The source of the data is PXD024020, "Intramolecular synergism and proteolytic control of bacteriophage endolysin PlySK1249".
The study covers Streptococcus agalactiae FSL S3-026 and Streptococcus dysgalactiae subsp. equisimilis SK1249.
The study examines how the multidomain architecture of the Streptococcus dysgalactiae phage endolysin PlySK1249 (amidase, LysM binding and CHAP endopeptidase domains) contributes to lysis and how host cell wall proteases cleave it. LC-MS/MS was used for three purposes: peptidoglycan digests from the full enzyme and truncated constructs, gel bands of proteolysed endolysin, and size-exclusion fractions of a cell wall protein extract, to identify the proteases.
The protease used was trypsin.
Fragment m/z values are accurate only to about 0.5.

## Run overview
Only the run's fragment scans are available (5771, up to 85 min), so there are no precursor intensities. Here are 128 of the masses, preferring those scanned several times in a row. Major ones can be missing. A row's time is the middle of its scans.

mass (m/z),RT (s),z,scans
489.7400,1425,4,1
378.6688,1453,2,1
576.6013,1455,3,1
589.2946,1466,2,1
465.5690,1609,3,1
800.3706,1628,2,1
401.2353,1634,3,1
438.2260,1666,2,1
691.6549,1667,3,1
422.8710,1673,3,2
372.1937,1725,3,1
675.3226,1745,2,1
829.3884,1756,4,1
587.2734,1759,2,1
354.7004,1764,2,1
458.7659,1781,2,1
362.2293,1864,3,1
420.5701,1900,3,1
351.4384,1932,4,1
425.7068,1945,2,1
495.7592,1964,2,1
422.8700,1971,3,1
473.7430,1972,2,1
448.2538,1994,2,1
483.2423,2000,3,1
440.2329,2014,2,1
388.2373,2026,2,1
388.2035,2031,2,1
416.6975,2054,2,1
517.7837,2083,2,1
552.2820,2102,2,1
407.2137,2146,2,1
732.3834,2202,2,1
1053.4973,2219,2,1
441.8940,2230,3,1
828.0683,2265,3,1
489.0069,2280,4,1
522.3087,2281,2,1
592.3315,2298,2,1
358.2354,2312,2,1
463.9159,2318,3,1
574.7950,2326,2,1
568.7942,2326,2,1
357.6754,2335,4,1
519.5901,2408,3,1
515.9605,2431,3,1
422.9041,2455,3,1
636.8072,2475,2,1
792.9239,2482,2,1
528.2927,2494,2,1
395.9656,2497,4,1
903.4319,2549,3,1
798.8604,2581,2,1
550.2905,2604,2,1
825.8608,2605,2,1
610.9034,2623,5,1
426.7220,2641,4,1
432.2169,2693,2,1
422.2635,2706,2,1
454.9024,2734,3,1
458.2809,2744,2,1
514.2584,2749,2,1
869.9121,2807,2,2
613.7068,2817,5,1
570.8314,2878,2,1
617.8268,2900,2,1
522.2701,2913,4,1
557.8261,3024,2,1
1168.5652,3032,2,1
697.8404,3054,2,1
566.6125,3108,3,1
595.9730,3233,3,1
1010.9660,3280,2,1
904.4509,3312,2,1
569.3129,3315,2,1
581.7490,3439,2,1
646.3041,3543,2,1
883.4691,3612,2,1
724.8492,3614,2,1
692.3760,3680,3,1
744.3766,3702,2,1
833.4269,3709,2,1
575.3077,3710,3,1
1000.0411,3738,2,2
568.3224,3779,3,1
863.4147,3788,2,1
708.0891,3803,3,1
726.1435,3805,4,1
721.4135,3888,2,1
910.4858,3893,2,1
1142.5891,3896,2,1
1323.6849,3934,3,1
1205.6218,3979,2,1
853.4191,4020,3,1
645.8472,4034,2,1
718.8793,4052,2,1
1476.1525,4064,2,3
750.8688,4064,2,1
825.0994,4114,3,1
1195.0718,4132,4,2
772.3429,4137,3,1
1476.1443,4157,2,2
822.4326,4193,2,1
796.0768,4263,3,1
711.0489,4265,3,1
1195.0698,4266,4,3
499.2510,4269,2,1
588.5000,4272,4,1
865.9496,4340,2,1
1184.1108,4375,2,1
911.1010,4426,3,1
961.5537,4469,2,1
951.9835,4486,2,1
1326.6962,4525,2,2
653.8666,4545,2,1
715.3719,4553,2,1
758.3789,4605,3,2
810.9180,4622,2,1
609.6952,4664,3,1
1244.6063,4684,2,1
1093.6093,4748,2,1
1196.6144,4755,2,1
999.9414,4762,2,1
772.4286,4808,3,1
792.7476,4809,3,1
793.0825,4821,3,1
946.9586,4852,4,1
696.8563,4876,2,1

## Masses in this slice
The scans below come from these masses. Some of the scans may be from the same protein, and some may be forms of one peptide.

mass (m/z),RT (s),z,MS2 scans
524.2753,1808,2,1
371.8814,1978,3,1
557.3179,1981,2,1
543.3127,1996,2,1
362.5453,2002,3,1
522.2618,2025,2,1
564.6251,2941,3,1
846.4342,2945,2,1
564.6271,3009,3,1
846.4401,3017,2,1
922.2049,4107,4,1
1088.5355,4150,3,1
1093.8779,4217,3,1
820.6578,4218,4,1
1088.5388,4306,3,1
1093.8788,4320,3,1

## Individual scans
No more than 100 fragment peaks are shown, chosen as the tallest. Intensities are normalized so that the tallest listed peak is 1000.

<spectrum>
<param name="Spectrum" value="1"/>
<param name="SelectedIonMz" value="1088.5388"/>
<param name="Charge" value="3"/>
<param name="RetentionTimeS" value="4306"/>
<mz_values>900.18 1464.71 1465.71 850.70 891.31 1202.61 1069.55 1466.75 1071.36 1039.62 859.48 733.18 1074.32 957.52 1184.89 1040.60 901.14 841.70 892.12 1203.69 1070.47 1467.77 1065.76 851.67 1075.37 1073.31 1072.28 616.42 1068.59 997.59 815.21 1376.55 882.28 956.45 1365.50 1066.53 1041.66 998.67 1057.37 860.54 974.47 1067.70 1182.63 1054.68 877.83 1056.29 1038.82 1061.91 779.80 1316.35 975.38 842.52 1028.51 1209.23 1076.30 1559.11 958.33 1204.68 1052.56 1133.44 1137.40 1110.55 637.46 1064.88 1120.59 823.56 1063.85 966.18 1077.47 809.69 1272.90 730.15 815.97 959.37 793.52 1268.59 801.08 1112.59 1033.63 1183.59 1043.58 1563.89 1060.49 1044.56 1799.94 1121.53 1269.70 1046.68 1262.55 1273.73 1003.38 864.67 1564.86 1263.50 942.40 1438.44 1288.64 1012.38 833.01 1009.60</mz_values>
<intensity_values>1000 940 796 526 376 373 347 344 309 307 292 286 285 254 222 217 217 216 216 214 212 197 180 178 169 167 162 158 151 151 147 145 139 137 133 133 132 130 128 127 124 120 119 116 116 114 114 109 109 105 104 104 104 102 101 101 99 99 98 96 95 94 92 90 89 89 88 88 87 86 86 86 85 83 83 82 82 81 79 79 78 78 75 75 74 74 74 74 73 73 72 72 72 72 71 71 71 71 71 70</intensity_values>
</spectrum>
Proposed peptides:
* FGNHLAEATVYANAVAAVPVSAINYSEDELK (prob. 90%)
Interpreted peaks:
mz,ion
850.70,b17(2+)
900.18,b18(2+)
997.59,y8
1039.62,y30(3+)
1110.55,y9
1112.59,y21(2+)
1268.59,y11
1269.70,y11 isotope
1272.90,b25(2+)
1316.35,b26(2+)
1438.44,b28(2+)
1464.71,y13
1465.71,y13 isotope
1563.89,y14
1564.86,y14 isotope
1799.94,b18

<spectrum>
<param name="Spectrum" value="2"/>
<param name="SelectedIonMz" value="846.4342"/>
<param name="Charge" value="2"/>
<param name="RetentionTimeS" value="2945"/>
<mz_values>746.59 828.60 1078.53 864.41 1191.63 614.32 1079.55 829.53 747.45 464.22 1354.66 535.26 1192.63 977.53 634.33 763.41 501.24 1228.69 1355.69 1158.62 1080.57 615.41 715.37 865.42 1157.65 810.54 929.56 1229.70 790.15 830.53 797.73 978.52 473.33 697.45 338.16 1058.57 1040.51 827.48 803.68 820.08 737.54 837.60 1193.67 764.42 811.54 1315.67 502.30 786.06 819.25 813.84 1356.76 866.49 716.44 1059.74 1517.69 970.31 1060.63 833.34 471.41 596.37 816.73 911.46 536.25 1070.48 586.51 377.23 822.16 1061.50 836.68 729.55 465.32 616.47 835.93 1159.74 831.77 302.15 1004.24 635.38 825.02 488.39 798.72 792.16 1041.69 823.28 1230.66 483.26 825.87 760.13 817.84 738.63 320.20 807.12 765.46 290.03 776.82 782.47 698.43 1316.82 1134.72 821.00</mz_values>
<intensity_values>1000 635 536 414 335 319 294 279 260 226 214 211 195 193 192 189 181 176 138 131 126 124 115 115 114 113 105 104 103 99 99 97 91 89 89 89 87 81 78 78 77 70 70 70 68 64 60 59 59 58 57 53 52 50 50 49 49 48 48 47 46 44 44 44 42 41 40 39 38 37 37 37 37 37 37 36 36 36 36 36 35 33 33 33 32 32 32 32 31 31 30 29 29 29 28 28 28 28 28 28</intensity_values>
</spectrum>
Proposed peptides:
* LSHYITLTEVASSDR (prob. 99%)
Interpreted peaks:
mz,ion
290.03,y2
320.20,b3-H2O
338.16,b3
377.23,y3
464.22,y4
465.32,y4 isotope
473.33,a4
483.26,b4-H2O
501.24,b4
502.30,b4 isotope
535.26,y5
536.25,y5 isotope
596.37,b5-H2O
614.32,b5
615.41,b5 isotope
634.33,y6
635.38,y6 isotope
697.45,b6-H2O
698.43,b6-H2O isotope
715.37,b6
716.44,b6 isotope
746.59,y13(2+)
763.41,y7
764.42,y7 isotope
790.15,y14(2+)
810.54,b7-H2O
811.54,b7-H2O isotope
828.60,b7
829.53,b7 isotope
864.41,y8
865.42,y8 isotope
911.46,b8-H2O
929.56,b8
977.53,y9
978.52,y9 isotope
1040.51,b9-H2O
1041.69,b9-H2O isotope
1058.57,b9
1059.74,b9 isotope
1078.53,y10
1079.55,y10 isotope
1157.65,b10
1191.63,y11
1192.63,y11 isotope
1228.69,b11
1229.70,b11 isotope
1315.67,b12
1316.82,b12 isotope
1354.66,y12
1355.69,y12 isotope
1517.69,b14

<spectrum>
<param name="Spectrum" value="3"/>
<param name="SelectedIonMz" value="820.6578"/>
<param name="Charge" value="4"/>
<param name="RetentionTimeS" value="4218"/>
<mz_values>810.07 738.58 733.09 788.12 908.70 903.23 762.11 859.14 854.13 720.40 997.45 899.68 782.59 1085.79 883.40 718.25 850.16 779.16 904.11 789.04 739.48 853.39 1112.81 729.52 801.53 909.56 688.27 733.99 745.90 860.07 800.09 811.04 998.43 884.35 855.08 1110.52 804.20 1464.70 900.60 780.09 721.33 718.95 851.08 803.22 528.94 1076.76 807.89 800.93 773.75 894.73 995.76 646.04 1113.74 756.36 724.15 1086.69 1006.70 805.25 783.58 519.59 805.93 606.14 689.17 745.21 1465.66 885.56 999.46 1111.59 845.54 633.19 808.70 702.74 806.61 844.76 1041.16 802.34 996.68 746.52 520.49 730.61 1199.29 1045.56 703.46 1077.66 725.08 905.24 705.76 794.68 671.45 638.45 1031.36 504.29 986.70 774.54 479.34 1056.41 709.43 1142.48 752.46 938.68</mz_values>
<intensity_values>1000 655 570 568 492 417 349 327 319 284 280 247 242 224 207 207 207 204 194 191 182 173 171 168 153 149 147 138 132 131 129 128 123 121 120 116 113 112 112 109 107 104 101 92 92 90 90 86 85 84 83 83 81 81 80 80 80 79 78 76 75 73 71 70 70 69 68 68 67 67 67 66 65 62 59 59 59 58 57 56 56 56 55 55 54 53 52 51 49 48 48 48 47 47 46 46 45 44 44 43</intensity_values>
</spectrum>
Proposed peptides:
* FGNHLAESTVYANAVAAVPVSAINYSEDELK (prob. 99%)
Interpreted peaks:
mz,ion
504.29,y4
528.94,b10(2+)
633.19,y5
646.04,b12(2+)
720.40,y6
721.33,y6 isotope
733.09,y13(2+)
738.58,b14(2+)
782.59,y14(2+)
788.12,b15(2+)
850.16,b17-H2O(2+)
853.39,y16(2+)
859.14,b17(2+)
883.40,y7
884.35,y7 isotope
899.68,b18-H2O(2+)
903.23,y17(2+)
908.70,b18(2+)
938.68,y18(2+)
995.76,y19(2+)
997.45,y8
998.43,y8 isotope
1006.70,b20(2+)
1056.41,b10
1076.76,b22-H2O(2+)
1085.79,b22(2+)
1110.52,y9
1111.59,y9 isotope
1112.81,y21(2+)
1199.29,b24(2+)
1464.70,y13
1465.66,y13 isotope

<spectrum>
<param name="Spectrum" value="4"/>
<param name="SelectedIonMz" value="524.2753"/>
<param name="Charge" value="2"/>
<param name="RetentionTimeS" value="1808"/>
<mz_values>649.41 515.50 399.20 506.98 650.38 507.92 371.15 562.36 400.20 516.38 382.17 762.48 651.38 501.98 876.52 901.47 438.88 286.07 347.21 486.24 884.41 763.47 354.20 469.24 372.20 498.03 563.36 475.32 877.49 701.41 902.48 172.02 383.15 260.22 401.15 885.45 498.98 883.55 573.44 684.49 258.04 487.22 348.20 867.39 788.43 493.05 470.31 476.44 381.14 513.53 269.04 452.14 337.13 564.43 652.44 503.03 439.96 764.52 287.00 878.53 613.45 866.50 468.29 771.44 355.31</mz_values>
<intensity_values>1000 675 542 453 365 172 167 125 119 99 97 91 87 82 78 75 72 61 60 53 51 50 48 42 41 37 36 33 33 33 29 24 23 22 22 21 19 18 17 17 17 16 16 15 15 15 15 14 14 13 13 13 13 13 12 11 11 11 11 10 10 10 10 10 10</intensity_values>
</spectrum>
Proposed peptides:
* GNNISSQSIK (prob. 99%)
Interpreted peaks:
mz,ion
172.02,b2
260.22,y2
286.07,b3
347.21,y3
371.15,a4
382.17,b4-NH3
383.15,b4-NH3 isotope
399.20,b4
400.20,b4 isotope
438.88,y8(2+)
469.24,b5-NH3
470.31,b5-NH3 isotope
475.32,y4
476.44,y4 isotope
486.24,b5
487.22,b5 isotope
515.50,precursor-H2O(2+)
562.36,y5
563.36,y5 isotope
649.41,y6
650.38,y6 isotope
701.41,b7
762.48,y7
763.47,y7 isotope
876.52,y8
877.49,y8 isotope
884.41,b9-NH3
885.45,b9-NH3 isotope
901.47,b9
902.48,b9 isotope

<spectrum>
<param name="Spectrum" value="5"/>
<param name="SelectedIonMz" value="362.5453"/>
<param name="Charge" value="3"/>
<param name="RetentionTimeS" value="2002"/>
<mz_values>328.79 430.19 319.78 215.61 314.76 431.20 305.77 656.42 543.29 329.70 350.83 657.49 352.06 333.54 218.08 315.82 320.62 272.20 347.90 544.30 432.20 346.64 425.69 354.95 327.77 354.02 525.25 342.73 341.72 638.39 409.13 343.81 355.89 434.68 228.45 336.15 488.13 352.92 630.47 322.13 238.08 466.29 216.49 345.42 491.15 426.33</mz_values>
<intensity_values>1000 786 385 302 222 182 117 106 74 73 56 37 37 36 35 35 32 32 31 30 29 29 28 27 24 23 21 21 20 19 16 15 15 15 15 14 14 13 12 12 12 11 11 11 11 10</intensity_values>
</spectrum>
Proposed peptides:
* KVVESLPDAK (prob. 99%)
Interpreted peaks:
mz,ion
215.61,y4(2+)
218.08,y2
319.78,b6-H2O(2+)
328.79,b6(2+)
430.19,y4
431.20,y4 isotope
656.42,b6
657.49,b6 isotope

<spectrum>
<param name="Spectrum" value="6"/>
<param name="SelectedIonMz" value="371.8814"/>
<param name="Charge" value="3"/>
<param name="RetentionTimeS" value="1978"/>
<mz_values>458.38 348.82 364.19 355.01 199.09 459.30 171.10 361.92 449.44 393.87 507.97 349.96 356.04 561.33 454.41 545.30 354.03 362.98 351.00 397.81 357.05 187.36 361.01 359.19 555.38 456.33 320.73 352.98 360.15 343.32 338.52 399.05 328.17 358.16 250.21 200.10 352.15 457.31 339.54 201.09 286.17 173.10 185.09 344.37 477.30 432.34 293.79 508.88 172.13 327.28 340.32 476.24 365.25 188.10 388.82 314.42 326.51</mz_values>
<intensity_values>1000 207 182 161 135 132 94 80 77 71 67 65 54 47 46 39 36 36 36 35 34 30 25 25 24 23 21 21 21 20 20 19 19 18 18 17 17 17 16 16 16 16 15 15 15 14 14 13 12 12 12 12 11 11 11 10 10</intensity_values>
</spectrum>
Proposed peptides:
* VVESLPDAKR (prob. 98%)
Interpreted peaks:
mz,ion
171.10,a2
199.09,b2
361.92,b7-H2O(2+)
393.87,y7(2+)
458.38,y8(2+)
507.97,y9(2+)

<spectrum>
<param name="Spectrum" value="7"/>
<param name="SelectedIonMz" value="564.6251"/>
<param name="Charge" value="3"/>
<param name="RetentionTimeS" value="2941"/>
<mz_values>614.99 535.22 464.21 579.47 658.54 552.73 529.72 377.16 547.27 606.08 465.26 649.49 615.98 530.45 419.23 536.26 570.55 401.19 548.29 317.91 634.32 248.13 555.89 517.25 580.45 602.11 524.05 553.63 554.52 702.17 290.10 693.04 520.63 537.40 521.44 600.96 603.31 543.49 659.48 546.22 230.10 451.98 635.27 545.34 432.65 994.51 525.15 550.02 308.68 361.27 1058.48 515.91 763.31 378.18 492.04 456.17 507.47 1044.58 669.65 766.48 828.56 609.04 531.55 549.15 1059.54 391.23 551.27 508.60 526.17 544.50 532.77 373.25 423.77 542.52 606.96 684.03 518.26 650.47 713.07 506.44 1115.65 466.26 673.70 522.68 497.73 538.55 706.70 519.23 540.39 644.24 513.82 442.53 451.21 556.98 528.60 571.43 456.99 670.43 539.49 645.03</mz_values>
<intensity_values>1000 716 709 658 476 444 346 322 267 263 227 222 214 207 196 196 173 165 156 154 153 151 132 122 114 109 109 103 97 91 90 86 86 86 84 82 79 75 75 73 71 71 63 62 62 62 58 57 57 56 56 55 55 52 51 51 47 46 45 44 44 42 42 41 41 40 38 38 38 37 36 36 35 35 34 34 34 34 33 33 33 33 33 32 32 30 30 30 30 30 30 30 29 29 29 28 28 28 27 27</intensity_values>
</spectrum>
The same neutral mass as scan 2, in a different charge state and at about the same time. Recurring here: scan 2's b7, b9, y2, y3, y4, y5, y6 and y7.
Proposed peptides:
* LSHYITLTEVASSDR (prob. 99%)
Interpreted peaks:
mz,ion
290.10,y2
317.91,y6(2+)
377.16,y3
378.18,y3 isotope
464.21,y4
517.25,y5-H2O
529.72,b9(2+)
535.22,y5
536.26,y5 isotope
570.55,b10-H2O(2+)
579.47,b10(2+)
606.08,b11-H2O(2+)
614.99,b11(2+)
634.32,y6
635.27,y6 isotope
649.49,b12-H2O(2+)
658.54,b12(2+)
693.04,b13-H2O(2+)
702.17,b13(2+)
763.31,y7
828.56,b7
1058.48,b9
1059.54,b9 isotope

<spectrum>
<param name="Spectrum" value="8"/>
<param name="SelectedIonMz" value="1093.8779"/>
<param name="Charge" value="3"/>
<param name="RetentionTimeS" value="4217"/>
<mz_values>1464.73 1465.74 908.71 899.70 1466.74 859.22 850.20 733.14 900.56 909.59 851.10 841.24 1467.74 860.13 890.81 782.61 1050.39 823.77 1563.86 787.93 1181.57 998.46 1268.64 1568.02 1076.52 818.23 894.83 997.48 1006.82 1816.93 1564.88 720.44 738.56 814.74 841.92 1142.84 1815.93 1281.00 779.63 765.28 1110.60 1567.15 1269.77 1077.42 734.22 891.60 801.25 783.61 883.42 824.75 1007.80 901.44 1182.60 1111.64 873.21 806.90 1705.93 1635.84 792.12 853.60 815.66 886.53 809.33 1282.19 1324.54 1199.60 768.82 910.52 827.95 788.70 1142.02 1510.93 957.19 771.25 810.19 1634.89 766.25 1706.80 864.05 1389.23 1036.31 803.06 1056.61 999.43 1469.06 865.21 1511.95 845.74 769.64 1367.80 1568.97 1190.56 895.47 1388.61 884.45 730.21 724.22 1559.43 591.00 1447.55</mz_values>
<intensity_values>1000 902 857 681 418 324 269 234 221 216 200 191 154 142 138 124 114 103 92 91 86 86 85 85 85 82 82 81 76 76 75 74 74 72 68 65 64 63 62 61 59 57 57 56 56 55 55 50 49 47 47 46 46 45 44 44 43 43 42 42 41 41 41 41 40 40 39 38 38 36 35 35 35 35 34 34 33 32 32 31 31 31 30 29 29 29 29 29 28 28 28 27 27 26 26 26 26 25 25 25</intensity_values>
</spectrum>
Same neutral mass as scan 3, in a different charge state and at about the same time. Shared peaks include that scan's y6, y7, y8, y9, y13, y13(2+), y14(2+) and y16(2+).
Proposed peptides:
* FGNHLAESTVYANAVAAVPVSAINYSEDELK (prob. 99%)
Interpreted peaks:
mz,ion
720.44,y6
733.14,y13(2+)
782.61,y14(2+)
787.93,b15(2+)
818.23,y15(2+)
823.77,b16(2+)
850.20,b17-H2O(2+)
853.60,y16(2+)
859.22,b17(2+)
883.42,y7
884.45,y7 isotope
899.70,b18-H2O(2+)
908.71,b18(2+)
997.48,y8
1050.39,b21(2+)
1056.61,b10
1076.52,b22-H2O(2+)
1110.60,y9
1111.64,y9 isotope
1181.57,y10
1182.60,y10 isotope
1268.64,y11
1269.77,y11 isotope
1367.80,y12
1464.73,y13
1465.74,y13 isotope
1510.93,b29(2+)
1563.86,y14
1564.88,y14 isotope
1634.89,y15
1705.93,y16
1706.80,y16 isotope
1815.93,b18
1816.93,b18 isotope

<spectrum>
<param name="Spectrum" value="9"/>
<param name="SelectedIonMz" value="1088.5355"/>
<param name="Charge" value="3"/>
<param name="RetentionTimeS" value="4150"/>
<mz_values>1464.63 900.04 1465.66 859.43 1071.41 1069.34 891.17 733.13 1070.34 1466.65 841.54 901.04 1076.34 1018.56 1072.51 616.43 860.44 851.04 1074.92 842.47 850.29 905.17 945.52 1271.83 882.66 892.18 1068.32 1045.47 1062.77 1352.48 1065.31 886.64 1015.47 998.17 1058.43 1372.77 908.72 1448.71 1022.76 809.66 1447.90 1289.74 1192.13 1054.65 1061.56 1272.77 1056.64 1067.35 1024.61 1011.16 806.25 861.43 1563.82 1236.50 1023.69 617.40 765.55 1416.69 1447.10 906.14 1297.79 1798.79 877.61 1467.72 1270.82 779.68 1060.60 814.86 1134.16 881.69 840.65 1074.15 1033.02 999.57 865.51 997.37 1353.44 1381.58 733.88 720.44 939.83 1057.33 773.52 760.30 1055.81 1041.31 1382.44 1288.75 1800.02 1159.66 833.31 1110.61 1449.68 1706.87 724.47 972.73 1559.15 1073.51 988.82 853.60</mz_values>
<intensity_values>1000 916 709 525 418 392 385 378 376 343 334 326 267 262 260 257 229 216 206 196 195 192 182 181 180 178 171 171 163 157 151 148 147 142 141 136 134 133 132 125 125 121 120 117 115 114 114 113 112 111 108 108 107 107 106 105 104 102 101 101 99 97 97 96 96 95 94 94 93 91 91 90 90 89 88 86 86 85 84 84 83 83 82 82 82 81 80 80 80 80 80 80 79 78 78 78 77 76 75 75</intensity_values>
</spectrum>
Same precursor as scan 1, but 3 min earlier. Recurring here: scan 1's b17(2+), y8, y9, y13 and y14.
Proposed peptides:
* FGNHLAEATVYANAVAAVPVSAINYSEDELK (prob. 90%)
Interpreted peaks:
mz,ion
720.44,y6
733.13,y13(2+)
851.04,b17(2+)
853.60,y16(2+)
997.37,y8
1110.61,y9
1134.16,b23(2+)
1464.63,y13
1465.66,y13 isotope
1563.82,y14

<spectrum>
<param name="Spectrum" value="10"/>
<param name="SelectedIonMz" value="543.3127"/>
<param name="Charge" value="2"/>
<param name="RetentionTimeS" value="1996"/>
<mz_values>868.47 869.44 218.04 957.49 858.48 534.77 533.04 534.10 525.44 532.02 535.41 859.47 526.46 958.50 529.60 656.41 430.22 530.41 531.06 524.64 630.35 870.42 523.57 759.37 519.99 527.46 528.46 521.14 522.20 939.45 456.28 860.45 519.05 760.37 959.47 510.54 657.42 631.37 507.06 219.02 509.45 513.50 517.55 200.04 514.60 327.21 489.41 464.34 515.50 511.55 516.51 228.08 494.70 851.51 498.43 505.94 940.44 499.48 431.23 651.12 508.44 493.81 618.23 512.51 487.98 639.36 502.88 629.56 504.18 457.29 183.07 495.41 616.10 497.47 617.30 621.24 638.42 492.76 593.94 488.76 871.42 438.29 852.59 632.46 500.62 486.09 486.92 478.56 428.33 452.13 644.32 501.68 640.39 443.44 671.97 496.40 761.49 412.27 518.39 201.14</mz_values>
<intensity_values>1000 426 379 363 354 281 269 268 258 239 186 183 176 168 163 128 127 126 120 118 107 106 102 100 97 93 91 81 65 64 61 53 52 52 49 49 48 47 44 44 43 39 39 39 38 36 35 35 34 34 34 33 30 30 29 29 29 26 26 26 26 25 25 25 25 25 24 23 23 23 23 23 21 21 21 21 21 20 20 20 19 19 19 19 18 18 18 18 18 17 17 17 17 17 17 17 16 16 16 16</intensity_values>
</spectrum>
Same neutral mass as scan 5, in a different charge state and at about the same time. Recurring here: scan 5's b6, y2 and y4.
Proposed peptides:
* KVVESLPDAK (prob. 99%)
Interpreted peaks:
mz,ion
218.04,y2
228.08,b2
327.21,b3
430.22,y4
431.23,y4 isotope
456.28,b4
457.29,b4 isotope
630.35,y6
631.37,y6 isotope
638.42,b6-H2O
639.36,b6-NH3
656.41,b6
657.42,b6 isotope
759.37,y7
760.37,y7 isotope
851.51,b8-NH3
852.59,b8-NH3 isotope
858.48,y8
859.47,y8 isotope
868.47,b8
869.44,b8 isotope
957.49,y9
958.50,y9 isotope

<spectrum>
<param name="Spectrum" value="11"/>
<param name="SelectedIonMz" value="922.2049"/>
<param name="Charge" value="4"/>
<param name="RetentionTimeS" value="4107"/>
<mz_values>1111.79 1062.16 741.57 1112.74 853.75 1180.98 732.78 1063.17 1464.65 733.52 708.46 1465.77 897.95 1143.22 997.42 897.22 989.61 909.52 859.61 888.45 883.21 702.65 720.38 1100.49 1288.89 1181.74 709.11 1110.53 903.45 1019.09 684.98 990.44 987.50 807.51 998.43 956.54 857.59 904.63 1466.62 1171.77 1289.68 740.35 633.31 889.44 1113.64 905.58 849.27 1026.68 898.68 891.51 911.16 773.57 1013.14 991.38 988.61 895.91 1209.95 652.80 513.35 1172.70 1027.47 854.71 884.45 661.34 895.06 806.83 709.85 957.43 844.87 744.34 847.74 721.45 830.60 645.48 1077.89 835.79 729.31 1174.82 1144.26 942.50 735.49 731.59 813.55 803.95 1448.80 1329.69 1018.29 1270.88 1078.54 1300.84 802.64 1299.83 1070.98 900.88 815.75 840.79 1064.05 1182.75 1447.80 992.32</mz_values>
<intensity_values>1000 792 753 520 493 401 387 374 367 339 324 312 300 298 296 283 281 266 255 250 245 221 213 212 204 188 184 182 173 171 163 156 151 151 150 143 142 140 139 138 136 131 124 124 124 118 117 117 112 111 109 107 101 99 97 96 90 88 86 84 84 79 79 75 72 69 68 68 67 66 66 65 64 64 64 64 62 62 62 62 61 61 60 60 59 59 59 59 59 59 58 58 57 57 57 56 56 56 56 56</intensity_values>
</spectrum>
Compared with scan 8, the neutral mass is about 406.18 Da heavier. The peaks in common include that scan's y6, y7, y8, y9, y13 and y13(2+). Shifted by that mass, divided by the ion's charge: that scan's b16(2+) to 1026.68 (b19(2+) here), b17(2+) to 1062.16 (b20(2+) here), b18(2+) to 1111.79 (b21(2+) here).
Proposed peptides:
* YDKFGNHLAESTVYANAVAAVPVSAINYSEDELK (prob. 99%)
Interpreted peaks:
mz,ion
633.31,y5
708.46,b20(3+)
720.38,y6
721.45,y6 isotope
732.78,y13(2+)
741.57,b21(3+)
859.61,b25(3+)
883.21,y7
903.45,y17(2+)
989.61,b28(3+)
997.42,y8
998.43,y8 isotope
1026.68,b19(2+)
1062.16,b20(2+)
1110.53,y9
1111.79,b21(2+)
1209.95,b23(2+)
1288.89,b25(2+)
1464.65,y13
1465.77,y13 isotope

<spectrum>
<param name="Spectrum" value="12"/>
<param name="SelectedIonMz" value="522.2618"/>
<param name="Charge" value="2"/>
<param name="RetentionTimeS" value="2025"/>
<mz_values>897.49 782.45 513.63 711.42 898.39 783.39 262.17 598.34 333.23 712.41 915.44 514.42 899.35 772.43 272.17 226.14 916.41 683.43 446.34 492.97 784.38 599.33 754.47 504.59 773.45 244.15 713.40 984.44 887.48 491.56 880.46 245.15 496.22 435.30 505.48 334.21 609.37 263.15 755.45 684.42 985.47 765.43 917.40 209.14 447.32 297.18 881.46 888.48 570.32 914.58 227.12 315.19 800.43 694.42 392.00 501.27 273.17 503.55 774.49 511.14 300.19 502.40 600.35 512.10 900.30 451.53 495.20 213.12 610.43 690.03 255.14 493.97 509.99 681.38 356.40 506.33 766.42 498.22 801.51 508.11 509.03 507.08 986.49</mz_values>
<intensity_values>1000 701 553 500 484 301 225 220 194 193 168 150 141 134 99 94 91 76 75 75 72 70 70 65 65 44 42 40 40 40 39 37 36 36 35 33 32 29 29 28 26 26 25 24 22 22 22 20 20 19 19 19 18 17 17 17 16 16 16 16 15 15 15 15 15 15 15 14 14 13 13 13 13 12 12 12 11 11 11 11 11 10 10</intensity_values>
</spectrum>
Proposed peptides:
* RDYYLADK (prob. 99%)
Interpreted peaks:
mz,ion
262.17,y2
272.17,b2
333.23,y3
435.30,b3
446.34,y4
447.32,y4 isotope
513.63,precursor-H2O(2+)
598.34,b4
599.33,b4 isotope
609.37,y5
610.43,y5 isotope
683.43,a5
711.42,b5
712.41,b5 isotope
765.43,b6-NH3
766.42,b6-NH3 isotope
772.43,y6
773.45,y6 isotope
782.45,b6
783.39,b6 isotope
880.46,b7-NH3
881.46,b7-NH3 isotope
887.48,y7
888.48,y7 isotope
897.49,b7
898.39,b7 isotope

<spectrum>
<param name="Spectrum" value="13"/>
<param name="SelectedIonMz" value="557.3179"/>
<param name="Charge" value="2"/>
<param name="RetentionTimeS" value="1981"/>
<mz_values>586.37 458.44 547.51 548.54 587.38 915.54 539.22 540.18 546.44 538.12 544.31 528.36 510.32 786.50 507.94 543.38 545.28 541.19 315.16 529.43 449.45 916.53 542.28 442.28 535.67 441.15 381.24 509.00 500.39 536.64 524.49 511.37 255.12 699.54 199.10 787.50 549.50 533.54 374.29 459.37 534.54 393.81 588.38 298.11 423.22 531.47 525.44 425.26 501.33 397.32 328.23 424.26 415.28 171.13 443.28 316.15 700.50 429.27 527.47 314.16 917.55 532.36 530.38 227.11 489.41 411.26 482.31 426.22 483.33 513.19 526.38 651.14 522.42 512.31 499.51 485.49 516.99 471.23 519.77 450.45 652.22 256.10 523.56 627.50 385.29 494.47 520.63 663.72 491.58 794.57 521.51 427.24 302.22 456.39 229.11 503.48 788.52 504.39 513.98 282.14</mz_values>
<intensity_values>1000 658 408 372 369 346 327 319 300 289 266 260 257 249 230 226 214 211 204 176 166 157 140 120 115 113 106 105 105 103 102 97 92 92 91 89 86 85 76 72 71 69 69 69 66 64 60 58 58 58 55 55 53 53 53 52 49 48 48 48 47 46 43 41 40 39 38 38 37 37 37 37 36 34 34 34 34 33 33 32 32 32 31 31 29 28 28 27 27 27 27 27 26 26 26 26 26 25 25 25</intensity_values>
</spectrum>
Same neutral mass as scan 6, at another charge and at about the same time. Shared peaks include scan 6's b2, y8(2+) and y9(2+).
Proposed peptides:
* VVESLPDAKR (prob. 99%)
Interpreted peaks:
mz,ion
171.13,a2
199.10,b2
328.23,b3
374.29,y3
397.32,b4-H2O
415.28,b4
458.44,y8(2+)
489.41,y4
507.94,y9(2+)
510.32,b5-H2O
511.37,b5-H2O isotope
528.36,b5
586.37,y5
587.38,y5 isotope
699.54,y6
700.50,y6 isotope
786.50,y7
787.50,y7 isotope
915.54,y8
916.53,y8 isotope

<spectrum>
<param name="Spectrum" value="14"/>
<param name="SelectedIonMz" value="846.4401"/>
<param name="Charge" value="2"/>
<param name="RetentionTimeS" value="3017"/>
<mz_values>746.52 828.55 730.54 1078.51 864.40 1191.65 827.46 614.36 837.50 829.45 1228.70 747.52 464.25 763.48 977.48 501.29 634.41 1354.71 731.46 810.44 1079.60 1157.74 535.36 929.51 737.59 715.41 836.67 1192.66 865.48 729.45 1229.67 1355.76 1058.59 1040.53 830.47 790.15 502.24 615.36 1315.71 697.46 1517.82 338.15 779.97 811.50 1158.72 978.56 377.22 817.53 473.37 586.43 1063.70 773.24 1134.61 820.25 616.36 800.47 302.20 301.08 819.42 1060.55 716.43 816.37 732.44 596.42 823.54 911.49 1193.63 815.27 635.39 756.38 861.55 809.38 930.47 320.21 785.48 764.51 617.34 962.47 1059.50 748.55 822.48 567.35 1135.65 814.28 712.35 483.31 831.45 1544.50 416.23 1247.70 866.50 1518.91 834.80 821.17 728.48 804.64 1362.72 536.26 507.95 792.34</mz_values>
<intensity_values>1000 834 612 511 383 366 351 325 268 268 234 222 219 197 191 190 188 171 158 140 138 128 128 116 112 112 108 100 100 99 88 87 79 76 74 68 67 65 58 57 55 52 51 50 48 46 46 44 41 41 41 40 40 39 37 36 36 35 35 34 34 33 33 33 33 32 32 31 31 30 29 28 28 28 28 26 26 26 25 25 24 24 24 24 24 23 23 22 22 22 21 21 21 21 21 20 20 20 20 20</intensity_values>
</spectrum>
The same precursor as scan 2. Shared peaks include scan 2's y6, y7, y8, y9, y10, y11, y12 and y13(2+).
Proposed peptides:
* LSHYITLTEVASSDR (prob. 99%)
Interpreted peaks:
mz,ion
320.21,b3-H2O
338.15,b3
377.22,y3
464.25,y4
473.37,a4
483.31,b4-H2O
501.29,b4
502.24,b4 isotope
535.36,y5
536.26,y5 isotope
586.43,a5
614.36,b5
615.36,b5 isotope
634.41,y6
635.39,y6 isotope
697.46,b6-H2O
715.41,b6
716.43,b6 isotope
737.59,y13-H2O(2+)
746.52,y13(2+)
763.48,y7
764.51,y7 isotope
800.47,a7
810.44,b7-H2O
811.50,b7-H2O isotope
828.55,b7
829.45,b7 isotope
837.50,precursor-H2O(2+)
864.40,y8
865.48,y8 isotope
911.49,b8-H2O
929.51,b8
930.47,b8 isotope
977.48,y9
978.56,y9 isotope
1040.53,b9-H2O
1058.59,b9
1059.50,b9 isotope
1060.55,y10-H2O
1078.51,y10
1079.60,y10 isotope
1157.74,b10
1158.72,b10 isotope
1191.65,y11
1192.66,y11 isotope
1228.70,b11
1229.67,b11 isotope
1315.71,b12
1354.71,y12
1355.76,y12 isotope
1517.82,b14
1518.91,b14 isotope

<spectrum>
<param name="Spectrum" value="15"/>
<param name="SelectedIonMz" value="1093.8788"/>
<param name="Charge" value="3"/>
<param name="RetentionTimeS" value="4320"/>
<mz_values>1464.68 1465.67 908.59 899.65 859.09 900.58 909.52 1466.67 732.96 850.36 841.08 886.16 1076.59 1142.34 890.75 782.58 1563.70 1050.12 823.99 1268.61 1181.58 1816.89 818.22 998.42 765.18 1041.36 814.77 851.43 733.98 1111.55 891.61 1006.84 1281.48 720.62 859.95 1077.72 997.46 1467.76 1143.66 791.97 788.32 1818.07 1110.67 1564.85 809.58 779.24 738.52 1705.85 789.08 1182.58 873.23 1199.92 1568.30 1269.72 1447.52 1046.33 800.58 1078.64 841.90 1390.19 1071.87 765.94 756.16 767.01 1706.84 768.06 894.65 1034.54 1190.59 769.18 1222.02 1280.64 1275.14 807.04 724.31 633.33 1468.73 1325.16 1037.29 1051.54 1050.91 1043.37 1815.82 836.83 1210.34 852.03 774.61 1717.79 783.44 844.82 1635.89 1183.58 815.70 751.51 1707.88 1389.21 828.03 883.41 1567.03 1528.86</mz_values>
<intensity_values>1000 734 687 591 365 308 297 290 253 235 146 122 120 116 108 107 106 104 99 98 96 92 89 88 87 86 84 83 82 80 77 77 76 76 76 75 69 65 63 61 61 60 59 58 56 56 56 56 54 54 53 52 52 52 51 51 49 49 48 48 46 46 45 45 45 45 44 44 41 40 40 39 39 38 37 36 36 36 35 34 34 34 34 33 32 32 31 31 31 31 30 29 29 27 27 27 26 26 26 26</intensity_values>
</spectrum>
The same precursor as scan 8, but 2 min later. The peaks in common include that scan's y10, y11, y13, y13(2+), y14, y14(2+), y15(2+) and y16.
Proposed peptides:
* FGNHLAESTVYANAVAAVPVSAINYSEDELK (prob. 90%)
Interpreted peaks:
mz,ion
633.33,y5
732.96,y13(2+)
782.58,y14(2+)
814.77,b16-H2O(2+) or b16-NH3(2+)
818.22,y15(2+)
850.36,b17-NH3(2+) or b17-H2O(2+)
859.09,b17(2+)
883.41,y7
899.65,b18-H2O(2+)
908.59,b18(2+)
997.46,y8
1041.36,b21-H2O(2+) or b21-NH3(2+)
1050.12,b21(2+)
1076.59,b22-H2O(2+)
1142.34,b23(2+)
1181.58,y10
1182.58,y10 isotope
1268.61,y11
1269.72,y11 isotope
1280.64,b25(2+)
1464.68,y13
1465.67,y13 isotope
1563.70,y14
1564.85,y14 isotope
1705.85,y16
1706.84,y16 isotope
1815.82,b18

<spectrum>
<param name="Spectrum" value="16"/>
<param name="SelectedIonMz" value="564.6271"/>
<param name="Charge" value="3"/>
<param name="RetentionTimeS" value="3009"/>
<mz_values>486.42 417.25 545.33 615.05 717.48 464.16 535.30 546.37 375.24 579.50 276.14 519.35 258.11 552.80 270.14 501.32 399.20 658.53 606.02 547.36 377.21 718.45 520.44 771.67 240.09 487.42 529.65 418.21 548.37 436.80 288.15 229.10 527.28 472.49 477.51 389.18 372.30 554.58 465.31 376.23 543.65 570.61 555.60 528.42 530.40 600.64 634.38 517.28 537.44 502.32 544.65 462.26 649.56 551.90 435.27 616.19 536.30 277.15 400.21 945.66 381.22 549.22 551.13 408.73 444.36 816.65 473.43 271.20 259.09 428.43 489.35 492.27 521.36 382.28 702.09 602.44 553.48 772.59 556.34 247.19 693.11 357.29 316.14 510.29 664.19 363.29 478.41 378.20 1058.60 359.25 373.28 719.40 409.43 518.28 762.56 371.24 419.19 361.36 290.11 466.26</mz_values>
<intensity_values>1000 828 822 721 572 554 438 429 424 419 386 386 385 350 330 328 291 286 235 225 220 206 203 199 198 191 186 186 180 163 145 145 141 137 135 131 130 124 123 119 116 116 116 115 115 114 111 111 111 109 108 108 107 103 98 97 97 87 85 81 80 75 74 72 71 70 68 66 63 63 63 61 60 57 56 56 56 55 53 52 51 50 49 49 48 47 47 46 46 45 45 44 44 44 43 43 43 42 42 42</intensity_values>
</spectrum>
The same neutral mass as scan 2, in a different charge state. Shared peaks include that scan's b4, b9, y2, y3, y4, y5 and y6.
Proposed peptides:
* LSHYITLTEVASSDR (prob. 99%)
Interpreted peaks:
mz,ion
290.11,y2
359.25,y3-H2O
377.21,y3
378.20,y3 isotope
464.16,y4
489.35,y9(2+)
501.32,b4
502.32,b4 isotope
517.28,y5-H2O
527.28,y14(3+)
535.30,y5
536.30,y5 isotope
579.50,b10(2+)
606.02,b11-H2O(2+)
615.05,b11(2+)
634.38,y6
649.56,b12-H2O(2+)
658.53,b12(2+)
702.09,b13(2+)
1058.60,b9

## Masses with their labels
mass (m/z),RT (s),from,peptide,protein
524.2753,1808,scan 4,GNNISSQSIK,PBP2b (A0A1Q0XEF7)
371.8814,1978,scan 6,VVESLPDAKR,PBP2b (A0A1Q0XEF7)
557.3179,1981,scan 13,VVESLPDAKR,PBP2b (A0A1Q0XEF7)
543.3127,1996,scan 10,KVVESLPDAK,PBP2b (A0A1Q0XEF7)
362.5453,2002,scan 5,KVVESLPDAK,PBP2b (A0A1Q0XEF7)
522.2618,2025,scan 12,RDYYLADK,PBP2b (A0A1Q0XEF7)
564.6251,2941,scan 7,LSHYITLTEVASSDR,PBP2b (A0A1Q0XEF7)
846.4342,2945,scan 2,LSHYITLTEVASSDR,PBP2b (A0A1Q0XEF7)
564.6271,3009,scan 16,LSHYITLTEVASSDR,PBP2b (A0A1Q0XEF7)
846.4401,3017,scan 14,LSHYITLTEVASSDR,PBP2b (A0A1Q0XEF7)
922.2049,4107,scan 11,YDKFGNHLAESTVYANAVAAVPVSAINYSEDELK,PBP2b (A0A1Q0XEF7)
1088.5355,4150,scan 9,FGNHLAEATVYANAVAAVPVSAINYSEDELK,a variant or close relative of PBP2b (A0A1Q0XEF7)
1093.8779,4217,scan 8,FGNHLAESTVYANAVAAVPVSAINYSEDELK,PBP2b (A0A1Q0XEF7)
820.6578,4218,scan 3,FGNHLAESTVYANAVAAVPVSAINYSEDELK,PBP2b (A0A1Q0XEF7)
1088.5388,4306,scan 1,FGNHLAEATVYANAVAAVPVSAINYSEDELK,a variant or close relative of PBP2b (A0A1Q0XEF7)
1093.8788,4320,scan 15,FGNHLAESTVYANAVAAVPVSAINYSEDELK,PBP2b (A0A1Q0XEF7)

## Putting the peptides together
- Scans 1, 2, 3, 4, 5, 6, 7, 8, 9, 10, 11, 12, 13, 14, 15 and 16: 8 peptides of PBP2b (A0A1Q0XEF7) or of its close relatives.